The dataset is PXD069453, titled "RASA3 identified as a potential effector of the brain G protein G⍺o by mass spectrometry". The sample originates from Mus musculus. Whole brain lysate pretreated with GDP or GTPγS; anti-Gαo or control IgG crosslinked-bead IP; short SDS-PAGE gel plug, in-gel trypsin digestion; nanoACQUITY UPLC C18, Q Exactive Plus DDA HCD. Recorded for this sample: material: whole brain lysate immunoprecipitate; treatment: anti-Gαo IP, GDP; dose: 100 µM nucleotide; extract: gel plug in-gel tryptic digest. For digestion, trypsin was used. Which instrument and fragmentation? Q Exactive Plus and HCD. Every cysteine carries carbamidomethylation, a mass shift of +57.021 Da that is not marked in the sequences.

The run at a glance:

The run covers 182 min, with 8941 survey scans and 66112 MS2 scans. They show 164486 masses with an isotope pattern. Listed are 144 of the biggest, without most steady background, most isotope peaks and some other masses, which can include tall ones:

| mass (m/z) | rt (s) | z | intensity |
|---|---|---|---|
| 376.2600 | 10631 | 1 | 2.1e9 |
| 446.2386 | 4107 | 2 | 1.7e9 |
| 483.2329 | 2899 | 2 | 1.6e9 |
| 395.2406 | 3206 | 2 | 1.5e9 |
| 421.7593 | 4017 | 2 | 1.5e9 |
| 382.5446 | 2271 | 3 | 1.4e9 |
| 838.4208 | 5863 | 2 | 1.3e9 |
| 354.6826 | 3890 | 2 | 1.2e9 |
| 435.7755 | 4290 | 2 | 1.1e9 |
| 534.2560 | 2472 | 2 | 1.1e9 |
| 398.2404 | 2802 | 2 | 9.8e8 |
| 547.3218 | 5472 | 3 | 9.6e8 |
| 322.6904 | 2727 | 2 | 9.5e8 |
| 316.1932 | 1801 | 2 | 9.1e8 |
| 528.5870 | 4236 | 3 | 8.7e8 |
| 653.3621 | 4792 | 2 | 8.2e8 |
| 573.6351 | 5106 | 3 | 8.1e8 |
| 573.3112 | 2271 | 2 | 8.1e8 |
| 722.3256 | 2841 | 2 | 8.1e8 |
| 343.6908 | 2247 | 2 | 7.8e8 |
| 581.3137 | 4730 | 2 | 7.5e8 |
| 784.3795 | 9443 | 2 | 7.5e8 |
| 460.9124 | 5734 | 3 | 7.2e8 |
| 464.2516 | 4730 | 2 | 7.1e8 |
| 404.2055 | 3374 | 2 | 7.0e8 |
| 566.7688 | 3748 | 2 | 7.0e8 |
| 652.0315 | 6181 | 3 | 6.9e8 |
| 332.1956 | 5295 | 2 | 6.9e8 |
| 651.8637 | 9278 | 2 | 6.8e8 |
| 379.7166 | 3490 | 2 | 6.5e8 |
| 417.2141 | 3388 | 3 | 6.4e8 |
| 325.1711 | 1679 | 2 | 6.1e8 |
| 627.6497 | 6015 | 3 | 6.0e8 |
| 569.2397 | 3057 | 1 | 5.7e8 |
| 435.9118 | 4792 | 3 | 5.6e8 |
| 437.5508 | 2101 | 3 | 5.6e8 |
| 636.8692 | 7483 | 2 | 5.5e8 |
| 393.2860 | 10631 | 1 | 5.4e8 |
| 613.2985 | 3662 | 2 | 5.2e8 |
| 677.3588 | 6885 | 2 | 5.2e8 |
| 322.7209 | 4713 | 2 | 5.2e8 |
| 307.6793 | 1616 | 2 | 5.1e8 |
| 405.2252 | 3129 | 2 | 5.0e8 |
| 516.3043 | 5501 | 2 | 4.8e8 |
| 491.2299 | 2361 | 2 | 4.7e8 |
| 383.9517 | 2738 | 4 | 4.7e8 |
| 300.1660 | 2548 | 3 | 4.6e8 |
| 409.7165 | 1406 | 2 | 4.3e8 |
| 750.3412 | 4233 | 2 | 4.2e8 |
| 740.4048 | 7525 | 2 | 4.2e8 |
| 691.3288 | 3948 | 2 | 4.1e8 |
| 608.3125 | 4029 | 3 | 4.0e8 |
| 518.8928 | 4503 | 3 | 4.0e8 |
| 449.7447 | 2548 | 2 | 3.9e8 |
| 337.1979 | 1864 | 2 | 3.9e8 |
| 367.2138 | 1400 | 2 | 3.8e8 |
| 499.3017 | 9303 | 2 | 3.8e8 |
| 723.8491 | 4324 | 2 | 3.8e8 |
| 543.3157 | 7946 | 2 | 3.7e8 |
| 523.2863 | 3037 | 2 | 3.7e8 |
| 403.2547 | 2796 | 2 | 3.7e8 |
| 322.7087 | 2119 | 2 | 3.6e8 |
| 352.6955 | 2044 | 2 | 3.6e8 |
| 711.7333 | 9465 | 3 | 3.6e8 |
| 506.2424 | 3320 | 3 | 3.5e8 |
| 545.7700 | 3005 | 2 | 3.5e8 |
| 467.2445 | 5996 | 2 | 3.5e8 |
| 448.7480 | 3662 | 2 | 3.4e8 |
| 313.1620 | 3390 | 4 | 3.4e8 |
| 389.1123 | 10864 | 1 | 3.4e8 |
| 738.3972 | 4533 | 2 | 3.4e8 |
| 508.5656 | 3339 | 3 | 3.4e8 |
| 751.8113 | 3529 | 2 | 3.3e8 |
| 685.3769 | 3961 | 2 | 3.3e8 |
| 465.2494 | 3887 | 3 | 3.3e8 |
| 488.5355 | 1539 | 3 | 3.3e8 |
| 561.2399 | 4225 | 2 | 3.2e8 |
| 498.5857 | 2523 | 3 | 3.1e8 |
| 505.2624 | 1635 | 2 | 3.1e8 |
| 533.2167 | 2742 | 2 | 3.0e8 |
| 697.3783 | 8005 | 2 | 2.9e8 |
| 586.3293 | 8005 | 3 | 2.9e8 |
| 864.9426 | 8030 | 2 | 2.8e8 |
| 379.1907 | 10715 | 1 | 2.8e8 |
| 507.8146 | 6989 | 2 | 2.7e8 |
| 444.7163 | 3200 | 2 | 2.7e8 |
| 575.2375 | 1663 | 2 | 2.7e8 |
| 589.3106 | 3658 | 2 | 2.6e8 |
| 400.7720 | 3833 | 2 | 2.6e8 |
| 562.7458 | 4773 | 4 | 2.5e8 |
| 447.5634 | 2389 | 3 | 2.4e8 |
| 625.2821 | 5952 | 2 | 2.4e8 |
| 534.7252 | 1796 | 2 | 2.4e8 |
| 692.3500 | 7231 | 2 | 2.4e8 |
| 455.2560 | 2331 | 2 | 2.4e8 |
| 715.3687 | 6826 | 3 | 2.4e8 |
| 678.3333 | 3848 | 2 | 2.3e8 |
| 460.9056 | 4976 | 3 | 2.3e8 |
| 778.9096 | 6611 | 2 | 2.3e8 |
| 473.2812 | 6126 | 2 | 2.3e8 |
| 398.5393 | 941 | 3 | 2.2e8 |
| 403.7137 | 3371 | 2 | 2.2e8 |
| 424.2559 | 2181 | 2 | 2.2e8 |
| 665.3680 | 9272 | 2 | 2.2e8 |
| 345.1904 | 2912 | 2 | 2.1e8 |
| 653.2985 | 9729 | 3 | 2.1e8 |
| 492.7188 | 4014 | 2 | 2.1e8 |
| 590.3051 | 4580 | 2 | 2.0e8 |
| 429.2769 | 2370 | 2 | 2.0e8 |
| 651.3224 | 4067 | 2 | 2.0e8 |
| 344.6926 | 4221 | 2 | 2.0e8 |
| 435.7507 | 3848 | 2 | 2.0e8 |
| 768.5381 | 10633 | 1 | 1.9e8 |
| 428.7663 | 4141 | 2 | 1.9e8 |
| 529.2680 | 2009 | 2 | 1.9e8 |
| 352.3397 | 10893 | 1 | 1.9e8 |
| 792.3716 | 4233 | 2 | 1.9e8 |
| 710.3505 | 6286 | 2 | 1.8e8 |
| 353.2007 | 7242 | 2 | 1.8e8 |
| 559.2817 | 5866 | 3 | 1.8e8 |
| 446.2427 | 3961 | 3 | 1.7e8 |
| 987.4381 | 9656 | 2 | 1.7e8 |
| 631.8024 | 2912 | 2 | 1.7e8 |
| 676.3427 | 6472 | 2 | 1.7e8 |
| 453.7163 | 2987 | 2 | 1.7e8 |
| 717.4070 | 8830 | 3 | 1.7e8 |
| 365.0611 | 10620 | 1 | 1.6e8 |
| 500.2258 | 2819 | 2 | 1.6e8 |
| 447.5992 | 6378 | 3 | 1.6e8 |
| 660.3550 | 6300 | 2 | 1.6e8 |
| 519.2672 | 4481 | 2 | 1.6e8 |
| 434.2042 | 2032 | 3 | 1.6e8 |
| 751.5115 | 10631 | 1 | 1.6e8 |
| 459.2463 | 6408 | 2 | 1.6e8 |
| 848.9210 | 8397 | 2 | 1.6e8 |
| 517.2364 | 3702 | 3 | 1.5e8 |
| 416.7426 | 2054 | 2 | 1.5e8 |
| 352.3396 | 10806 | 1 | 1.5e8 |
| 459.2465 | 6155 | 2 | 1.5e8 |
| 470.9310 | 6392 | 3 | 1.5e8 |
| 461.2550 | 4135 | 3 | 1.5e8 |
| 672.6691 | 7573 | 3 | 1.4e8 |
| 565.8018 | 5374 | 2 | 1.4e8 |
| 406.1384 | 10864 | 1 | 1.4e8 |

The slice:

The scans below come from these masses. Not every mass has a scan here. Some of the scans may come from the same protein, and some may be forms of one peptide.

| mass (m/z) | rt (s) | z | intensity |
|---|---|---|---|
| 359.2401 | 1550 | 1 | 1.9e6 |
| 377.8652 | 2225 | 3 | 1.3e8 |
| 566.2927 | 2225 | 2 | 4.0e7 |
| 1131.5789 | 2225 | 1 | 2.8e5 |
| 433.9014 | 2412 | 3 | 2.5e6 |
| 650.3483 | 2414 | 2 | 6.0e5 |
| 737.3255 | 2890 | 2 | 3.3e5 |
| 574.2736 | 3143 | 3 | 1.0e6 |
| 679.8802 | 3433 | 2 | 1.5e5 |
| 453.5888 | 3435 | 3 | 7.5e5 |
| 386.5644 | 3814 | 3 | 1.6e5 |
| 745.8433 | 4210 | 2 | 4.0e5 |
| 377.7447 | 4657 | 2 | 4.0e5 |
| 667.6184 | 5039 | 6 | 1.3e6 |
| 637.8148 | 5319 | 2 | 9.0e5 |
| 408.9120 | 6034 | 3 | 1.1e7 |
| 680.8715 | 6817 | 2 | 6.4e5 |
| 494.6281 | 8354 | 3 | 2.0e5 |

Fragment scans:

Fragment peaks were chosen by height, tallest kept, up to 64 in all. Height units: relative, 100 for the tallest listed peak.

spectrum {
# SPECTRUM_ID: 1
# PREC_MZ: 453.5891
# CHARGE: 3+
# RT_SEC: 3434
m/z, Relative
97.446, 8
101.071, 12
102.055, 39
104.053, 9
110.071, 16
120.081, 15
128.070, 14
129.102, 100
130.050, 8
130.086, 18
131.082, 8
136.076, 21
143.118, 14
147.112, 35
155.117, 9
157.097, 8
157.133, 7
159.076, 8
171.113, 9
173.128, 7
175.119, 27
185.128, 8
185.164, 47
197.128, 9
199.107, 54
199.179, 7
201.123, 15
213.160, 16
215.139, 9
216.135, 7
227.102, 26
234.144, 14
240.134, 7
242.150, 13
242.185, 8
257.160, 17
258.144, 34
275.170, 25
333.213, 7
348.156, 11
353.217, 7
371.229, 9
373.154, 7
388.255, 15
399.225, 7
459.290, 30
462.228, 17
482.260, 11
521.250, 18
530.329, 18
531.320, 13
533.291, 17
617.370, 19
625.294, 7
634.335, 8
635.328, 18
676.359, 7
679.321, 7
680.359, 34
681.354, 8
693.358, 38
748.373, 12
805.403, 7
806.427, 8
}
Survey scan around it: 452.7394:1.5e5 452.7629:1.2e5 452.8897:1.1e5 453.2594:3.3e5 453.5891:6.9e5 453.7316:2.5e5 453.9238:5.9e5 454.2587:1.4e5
Labelled peaks: 147.112 is y1; 275.170 is y2; 388.255 is y3; 459.290 is y4; 530.329 is y5; 242.185 is b2; 371.229 is b3; 129.102 is y1-H2O; 130.086 is y1-NH3; 257.160 is y2-H2O; 258.144 is y2-NH3; 353.217 is b3-H2O; 234.144 is b4-NH3²⁺; 101.071 is imm(Q); 102.055 is imm(E)
Proposed peptide: LKELEESAAIQK
Conf.: secure

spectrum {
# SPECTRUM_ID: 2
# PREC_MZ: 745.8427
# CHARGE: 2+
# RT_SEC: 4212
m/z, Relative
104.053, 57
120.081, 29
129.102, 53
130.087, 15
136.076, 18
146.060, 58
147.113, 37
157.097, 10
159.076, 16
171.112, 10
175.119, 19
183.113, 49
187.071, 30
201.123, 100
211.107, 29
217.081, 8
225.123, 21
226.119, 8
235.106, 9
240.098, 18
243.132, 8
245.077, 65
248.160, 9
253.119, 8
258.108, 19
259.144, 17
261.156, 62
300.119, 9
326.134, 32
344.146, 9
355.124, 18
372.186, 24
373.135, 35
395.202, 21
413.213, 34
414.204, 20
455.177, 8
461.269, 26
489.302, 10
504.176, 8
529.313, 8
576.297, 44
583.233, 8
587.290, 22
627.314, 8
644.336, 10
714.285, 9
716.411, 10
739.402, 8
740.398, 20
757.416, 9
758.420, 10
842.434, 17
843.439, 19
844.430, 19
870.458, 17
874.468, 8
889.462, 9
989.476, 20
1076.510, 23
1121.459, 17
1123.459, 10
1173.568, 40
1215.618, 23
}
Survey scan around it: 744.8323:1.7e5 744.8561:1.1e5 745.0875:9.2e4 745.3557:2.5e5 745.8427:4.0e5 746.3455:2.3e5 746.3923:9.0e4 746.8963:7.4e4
Labelled peaks: 147.113 is y1; 261.156 is y2; 461.269 is y4; 576.297 is y5; 874.468 is y8; 989.476 is y9; 1076.510 is y10; 1173.568 is y11; 587.290 is y11²⁺; 187.071 is b2; 129.102 is y1-H2O; 130.087 is y1-NH3; 159.076 is a2; 300.119 is internal PSD; 104.053 is imm(M)
Proposed peptide: DAMPSDANLN[+0.9840]SINK
Conf.: secure

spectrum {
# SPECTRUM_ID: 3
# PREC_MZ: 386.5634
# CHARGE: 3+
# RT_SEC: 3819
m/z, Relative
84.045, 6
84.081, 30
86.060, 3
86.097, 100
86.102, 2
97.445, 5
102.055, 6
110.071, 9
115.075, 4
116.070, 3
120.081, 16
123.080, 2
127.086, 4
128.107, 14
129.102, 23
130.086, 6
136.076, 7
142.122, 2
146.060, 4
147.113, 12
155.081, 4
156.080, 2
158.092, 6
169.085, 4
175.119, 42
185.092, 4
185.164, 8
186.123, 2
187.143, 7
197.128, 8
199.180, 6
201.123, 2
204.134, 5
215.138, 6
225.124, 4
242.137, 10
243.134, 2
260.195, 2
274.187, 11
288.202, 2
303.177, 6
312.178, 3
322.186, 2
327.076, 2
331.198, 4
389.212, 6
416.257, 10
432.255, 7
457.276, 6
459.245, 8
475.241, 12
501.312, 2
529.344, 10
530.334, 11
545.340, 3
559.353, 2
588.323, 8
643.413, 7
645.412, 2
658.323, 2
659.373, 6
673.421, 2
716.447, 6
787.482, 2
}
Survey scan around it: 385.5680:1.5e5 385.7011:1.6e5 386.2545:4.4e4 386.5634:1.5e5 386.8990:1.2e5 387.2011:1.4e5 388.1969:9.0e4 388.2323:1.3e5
Labelled peaks: 175.119 is y1; 312.178 is y2; 475.241 is y3; 588.323 is y4; 186.123 is b2; 457.276 is b5; 158.092 is y1-NH3; 120.081 is b3-H2O²⁺; 84.081 is imm(K-NH3); 86.097 is imm(L/I); 110.071 is imm(H); 136.076 is imm(Y)
Proposed peptide: KGASLLLYHR
Conf.: secure

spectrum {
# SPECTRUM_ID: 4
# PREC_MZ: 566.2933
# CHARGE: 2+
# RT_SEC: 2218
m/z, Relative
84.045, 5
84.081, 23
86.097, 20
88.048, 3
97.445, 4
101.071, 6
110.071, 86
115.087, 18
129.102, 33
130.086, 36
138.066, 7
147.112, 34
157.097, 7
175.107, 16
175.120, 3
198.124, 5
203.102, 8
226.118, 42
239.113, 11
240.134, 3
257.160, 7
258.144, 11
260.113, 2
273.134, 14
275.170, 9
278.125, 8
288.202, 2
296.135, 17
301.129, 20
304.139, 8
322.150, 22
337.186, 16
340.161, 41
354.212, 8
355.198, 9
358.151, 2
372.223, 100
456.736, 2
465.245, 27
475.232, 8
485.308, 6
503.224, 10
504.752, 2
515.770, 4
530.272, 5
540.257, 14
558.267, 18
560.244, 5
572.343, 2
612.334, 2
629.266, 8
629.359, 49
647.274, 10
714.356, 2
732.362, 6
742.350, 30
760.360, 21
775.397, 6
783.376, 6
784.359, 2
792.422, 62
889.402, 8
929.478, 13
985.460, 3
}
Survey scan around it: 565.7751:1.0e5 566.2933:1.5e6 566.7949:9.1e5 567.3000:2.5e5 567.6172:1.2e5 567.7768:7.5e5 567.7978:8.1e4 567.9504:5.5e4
Labelled peaks: 147.112 is y1; 275.170 is y2; 372.223 is y3; 485.308 is y4; 572.343 is y5; 629.359 is y6; 792.422 is y7; 929.478 is y8; 465.245 is y8²⁺; 515.770 is y9²⁺; 203.102 is b2; 340.161 is b3; 503.224 is b4; 560.244 is b5; 647.274 is b6; 760.360 is b7; 129.102 is y1-H2O; 130.086 is y1-NH3; 257.160 is y2-H2O; 258.144 is y2-NH3; 354.212 is y3-H2O; 355.198 is y3-NH3; 612.334 is y6-NH3; 775.397 is y7-NH3; 456.736 is y8-NH3²⁺; 322.150 is b3-H2O; 629.266 is b6-H2O; 742.350 is b7-H2O; 175.107 is a2; 475.232 is a4; 732.362 is a7; 198.124 is internal PQ-CO; 226.118 is internal PQ; 239.113 is internal TH; 273.134 is internal HY-CO; 301.129 is internal HY; 358.151 is internal HYG; 84.045 is imm(Q-NH3); 84.081 is imm(K-NH3); 86.097 is imm(L/I); 101.071 is imm(Q); 110.071 is imm(H)
Proposed peptide: TTHYGSLPQK
Conf.: secure

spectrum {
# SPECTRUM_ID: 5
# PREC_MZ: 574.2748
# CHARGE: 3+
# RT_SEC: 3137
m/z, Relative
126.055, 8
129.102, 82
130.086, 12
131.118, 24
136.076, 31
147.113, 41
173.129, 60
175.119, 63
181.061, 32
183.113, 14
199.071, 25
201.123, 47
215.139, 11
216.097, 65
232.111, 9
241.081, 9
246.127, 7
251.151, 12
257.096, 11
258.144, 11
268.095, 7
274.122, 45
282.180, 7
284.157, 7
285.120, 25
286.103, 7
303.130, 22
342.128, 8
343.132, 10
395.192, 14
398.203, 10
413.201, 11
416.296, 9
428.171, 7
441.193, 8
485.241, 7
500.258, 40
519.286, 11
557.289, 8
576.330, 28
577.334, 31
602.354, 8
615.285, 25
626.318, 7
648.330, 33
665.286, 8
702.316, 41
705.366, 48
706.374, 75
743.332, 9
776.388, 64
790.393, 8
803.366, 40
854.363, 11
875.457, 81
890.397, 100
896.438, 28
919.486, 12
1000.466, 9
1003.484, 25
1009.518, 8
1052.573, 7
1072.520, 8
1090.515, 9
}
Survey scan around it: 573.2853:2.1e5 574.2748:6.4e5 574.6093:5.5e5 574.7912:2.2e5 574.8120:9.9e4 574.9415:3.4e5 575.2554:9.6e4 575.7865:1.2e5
Labelled peaks: 175.119 is y1; 500.258 is y4; 615.285 is y5; 702.316 is y6; 803.366 is y7; 890.397 is y8; 1003.484 is y9; 1090.515 is y10; 216.097 is b2; 303.130 is b3; 199.071 is b2-NH3; 285.120 is b3-H2O; 286.103 is b3-NH3; 398.203 is b4-H2O
Proposed peptide: SQSLTNSLSTSDTSHR
Conf.: secure

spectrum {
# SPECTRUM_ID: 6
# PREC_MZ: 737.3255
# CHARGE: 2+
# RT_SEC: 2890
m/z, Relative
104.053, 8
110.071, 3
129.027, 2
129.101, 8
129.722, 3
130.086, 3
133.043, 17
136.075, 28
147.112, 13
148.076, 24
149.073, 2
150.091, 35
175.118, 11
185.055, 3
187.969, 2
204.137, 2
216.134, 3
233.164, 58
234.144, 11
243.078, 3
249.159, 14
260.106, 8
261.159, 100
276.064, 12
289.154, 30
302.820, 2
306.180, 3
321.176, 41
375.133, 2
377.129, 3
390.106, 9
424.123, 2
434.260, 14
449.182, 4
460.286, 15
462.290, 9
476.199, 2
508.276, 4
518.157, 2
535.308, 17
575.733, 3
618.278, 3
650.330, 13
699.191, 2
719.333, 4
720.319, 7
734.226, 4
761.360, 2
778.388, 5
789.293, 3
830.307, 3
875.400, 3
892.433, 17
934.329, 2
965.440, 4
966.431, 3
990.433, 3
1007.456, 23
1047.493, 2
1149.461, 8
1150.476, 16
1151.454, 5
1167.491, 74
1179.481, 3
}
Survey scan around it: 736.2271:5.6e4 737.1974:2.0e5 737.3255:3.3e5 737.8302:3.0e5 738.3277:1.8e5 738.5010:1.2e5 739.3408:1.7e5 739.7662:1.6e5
Labelled peaks: nothing assigned
Proposed peptide: unknown

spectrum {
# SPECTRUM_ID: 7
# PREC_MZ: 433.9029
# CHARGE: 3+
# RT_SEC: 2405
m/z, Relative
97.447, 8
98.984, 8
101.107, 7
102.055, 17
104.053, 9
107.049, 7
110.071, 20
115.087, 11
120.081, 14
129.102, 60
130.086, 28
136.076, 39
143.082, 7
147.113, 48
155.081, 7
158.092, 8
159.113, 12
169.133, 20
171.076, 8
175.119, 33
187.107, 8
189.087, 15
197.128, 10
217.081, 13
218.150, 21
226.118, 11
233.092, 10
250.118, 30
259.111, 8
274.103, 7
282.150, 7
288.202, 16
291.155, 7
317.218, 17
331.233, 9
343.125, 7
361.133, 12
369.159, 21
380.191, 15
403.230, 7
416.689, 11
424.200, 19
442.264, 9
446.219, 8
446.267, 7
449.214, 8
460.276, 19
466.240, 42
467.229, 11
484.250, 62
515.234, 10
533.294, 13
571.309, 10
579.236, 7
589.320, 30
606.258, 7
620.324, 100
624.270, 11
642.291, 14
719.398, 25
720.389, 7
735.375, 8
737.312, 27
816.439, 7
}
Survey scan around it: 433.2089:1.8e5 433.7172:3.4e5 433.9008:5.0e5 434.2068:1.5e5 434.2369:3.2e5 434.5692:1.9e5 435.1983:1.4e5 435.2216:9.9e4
Labelled peaks: 147.113 is y1; 317.218 is y3; 159.113 is y3²⁺; 533.294 is y5; 620.324 is y6; 719.398 is y7; 816.439 is y8; 484.250 is b5; 291.155 is b6²⁺; 129.102 is y1-H2O; 130.086 is y1-NH3; 226.118 is b2-NH3; 380.191 is b4-NH3; 466.240 is b5-H2O; 467.229 is b5-NH3; 282.150 is b6-H2O²⁺; 274.103 is internal SEG; 361.133 is internal SSEG; 101.107 is imm(K); 102.055 is imm(E)
Proposed peptide: NKGPSPVSSEGIK
Conf.: secure

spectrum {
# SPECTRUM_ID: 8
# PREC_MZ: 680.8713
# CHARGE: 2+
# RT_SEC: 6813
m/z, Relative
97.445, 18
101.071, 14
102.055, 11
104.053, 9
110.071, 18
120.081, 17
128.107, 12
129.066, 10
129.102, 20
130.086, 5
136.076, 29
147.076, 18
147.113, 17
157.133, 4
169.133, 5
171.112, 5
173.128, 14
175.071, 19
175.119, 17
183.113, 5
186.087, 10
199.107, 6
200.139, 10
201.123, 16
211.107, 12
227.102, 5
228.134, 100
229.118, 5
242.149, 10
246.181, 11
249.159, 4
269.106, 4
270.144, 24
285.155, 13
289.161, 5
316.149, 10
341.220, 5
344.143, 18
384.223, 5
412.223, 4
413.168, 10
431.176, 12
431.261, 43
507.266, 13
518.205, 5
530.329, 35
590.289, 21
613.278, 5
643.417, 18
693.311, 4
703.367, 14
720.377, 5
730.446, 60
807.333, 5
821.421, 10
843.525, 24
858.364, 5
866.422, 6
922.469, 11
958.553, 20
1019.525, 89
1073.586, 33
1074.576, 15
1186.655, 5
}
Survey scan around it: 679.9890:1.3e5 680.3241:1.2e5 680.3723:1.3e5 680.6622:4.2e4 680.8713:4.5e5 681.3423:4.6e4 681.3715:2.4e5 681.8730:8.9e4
Labelled peaks: 147.113 is y1; 246.181 is y2; 431.261 is y4; 530.329 is y5; 643.417 is y6; 730.446 is y7; 843.525 is y8; 958.553 is y9; 1073.586 is y10; 1186.655 is y11; 175.071 is b2; 518.205 is b5; 129.102 is y1-H2O; 130.086 is y1-NH3; 270.144 is b3-H2O; 613.278 is b6-H2O; 147.076 is a2; 285.155 is internal VGQ; 316.149 is internal SLD; 344.143 is internal LDD; 384.223 is internal VGQV; 431.176 is internal SLDD; 101.071 is imm(Q)
Proposed peptide: SSLDDLSIVGQVK
Conf.: secure

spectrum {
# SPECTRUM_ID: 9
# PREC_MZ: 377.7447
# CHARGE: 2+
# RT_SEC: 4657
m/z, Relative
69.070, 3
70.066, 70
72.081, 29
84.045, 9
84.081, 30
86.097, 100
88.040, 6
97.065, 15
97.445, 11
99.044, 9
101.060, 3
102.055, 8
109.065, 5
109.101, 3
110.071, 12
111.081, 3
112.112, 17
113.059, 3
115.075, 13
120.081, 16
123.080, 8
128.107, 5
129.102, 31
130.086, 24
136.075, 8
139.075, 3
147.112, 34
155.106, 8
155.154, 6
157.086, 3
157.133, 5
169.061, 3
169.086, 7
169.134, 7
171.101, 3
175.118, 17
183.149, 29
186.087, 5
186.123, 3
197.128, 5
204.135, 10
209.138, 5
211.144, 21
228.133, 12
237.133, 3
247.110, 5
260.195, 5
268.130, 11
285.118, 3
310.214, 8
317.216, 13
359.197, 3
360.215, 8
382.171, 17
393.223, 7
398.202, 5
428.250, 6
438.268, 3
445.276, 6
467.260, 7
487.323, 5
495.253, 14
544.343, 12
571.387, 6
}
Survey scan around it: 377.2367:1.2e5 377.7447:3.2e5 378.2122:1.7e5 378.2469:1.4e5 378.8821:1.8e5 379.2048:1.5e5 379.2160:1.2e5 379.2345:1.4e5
Labelled peaks: 147.112 is y1; 204.135 is y2; 317.216 is y3; 445.276 is y4; 544.343 is y5; 211.144 is b2; 310.214 is b3; 438.268 is b4; 129.102 is y1-H2O; 130.086 is y1-NH3; 186.123 is y2-H2O; 428.250 is y4-NH3; 112.112 is a1; 183.149 is a2; 228.133 is internal VQ; 72.081 is imm(V); 84.045 is imm(Q-NH3); 84.081 is imm(K-NH3); 86.097 is imm(L/I)
Proposed peptide: [+26.0157]-LAVQIGK
Conf.: probable

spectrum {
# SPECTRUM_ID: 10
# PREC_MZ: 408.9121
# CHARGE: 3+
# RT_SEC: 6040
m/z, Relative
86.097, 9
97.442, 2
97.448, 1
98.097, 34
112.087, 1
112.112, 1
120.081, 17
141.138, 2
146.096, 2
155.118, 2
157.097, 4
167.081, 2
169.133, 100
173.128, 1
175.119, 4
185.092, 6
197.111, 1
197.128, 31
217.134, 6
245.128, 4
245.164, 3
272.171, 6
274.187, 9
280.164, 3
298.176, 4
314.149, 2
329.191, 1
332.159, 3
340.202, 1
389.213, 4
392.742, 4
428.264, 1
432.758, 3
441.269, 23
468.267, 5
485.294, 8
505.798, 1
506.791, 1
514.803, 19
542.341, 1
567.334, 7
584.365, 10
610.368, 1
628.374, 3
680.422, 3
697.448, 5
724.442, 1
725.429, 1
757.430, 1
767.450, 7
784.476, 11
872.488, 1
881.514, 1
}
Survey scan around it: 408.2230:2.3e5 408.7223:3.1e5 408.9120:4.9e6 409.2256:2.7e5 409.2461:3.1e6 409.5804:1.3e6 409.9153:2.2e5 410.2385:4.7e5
Labelled peaks: nothing assigned
Proposed peptide: unknown

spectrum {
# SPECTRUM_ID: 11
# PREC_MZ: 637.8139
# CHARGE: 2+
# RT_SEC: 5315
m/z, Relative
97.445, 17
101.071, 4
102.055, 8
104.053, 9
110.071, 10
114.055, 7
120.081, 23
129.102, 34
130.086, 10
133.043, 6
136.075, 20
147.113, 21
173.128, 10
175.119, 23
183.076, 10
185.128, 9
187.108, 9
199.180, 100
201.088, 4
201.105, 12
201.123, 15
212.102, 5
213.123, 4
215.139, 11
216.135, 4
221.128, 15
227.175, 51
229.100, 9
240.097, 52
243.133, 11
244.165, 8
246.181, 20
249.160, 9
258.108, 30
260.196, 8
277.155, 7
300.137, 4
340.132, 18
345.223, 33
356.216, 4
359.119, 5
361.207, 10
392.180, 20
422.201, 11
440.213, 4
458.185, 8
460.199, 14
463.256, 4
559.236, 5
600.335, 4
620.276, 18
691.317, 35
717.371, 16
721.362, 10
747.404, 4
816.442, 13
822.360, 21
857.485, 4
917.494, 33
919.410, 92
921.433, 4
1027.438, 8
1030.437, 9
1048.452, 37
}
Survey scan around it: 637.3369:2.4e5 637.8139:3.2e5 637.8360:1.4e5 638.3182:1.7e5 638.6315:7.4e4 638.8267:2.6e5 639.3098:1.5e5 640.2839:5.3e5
Labelled peaks: 175.119 is y1; 345.223 is y3; 620.276 is y5; 691.317 is y6; 822.360 is y7; 919.410 is y8; 1048.452 is y9; 227.175 is b2; 356.216 is b3; 1030.437 is y9-H2O; 199.180 is a2; 201.105 is internal PM-CO; 215.139 is internal IE-CO; 229.100 is internal PM; 243.133 is internal IE; 300.137 is internal PMA; 102.055 is imm(E); 104.053 is imm(M); 133.043 is imm(C(cam))
Proposed peptide: IIEPMACDGLR
Conf.: secure

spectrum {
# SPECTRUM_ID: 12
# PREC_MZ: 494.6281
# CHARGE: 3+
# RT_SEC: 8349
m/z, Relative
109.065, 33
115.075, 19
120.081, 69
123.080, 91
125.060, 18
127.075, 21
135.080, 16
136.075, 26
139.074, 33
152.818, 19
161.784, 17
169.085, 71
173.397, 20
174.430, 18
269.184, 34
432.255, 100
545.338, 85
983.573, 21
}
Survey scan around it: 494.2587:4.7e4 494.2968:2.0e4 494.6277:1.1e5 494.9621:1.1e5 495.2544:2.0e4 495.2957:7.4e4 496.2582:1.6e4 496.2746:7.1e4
Labelled peaks: 432.255 is y4; 545.338 is y5; 983.573 is y9
Proposed peptide: LAQVSPELVLASVR
Conf.: uncertain

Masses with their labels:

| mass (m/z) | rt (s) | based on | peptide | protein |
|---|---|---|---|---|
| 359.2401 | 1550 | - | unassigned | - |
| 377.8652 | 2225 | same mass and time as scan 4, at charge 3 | TTHYGSLPQK | Mbp (or a close relative) |
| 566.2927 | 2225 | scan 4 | TTHYGSLPQK | Mbp (or a close relative) |
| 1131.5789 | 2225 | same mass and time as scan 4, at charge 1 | TTHYGSLPQK | Mbp (or a close relative) |
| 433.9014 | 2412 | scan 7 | NKGPSPVSSEGIK | Slc12a5 |
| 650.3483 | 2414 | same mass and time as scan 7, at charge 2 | NKGPSPVSSEGIK | Slc12a5 |
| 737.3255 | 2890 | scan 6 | unassigned | - |
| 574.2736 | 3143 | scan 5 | SQSLTNSLSTSDTSHR | Syn3 |
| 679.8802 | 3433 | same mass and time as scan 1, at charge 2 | LKELEESAAIQK | Abhd6 |
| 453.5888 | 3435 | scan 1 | LKELEESAAIQK | Abhd6 |
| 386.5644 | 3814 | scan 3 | KGASLLLYHR | Srgap3 (or a close relative) |
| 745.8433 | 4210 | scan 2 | DAMPSDANLN[+0.9840]SINK | Ppp3ca |
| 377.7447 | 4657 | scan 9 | [+26.0157]-LAVQIGK | Atp2b2 (or a close relative) |
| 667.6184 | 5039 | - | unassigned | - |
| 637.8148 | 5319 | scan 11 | IIEPMACDGLR | a variant or close relative of Atp2b2 |
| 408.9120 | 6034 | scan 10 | unassigned | - |
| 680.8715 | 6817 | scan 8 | SSLDDLSIVGQVK | Abhd6 |
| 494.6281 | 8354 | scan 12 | LAQVSPELVLASVR (uncertain) | Xpot, if the peptide is right |

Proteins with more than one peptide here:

- Scans 1 and 8: 2 peptides of Monoacylglycerol lipase ABHD6 (Abhd6, Q8R2Y0). These scans cover residues 114-126 and 188-199 of its 336 residues.
- Scans 9 and 11: 2 peptides of Plasma membrane calcium-transporting ATPase 2 (Atp2b2, Q9R0K7) or of its close relatives.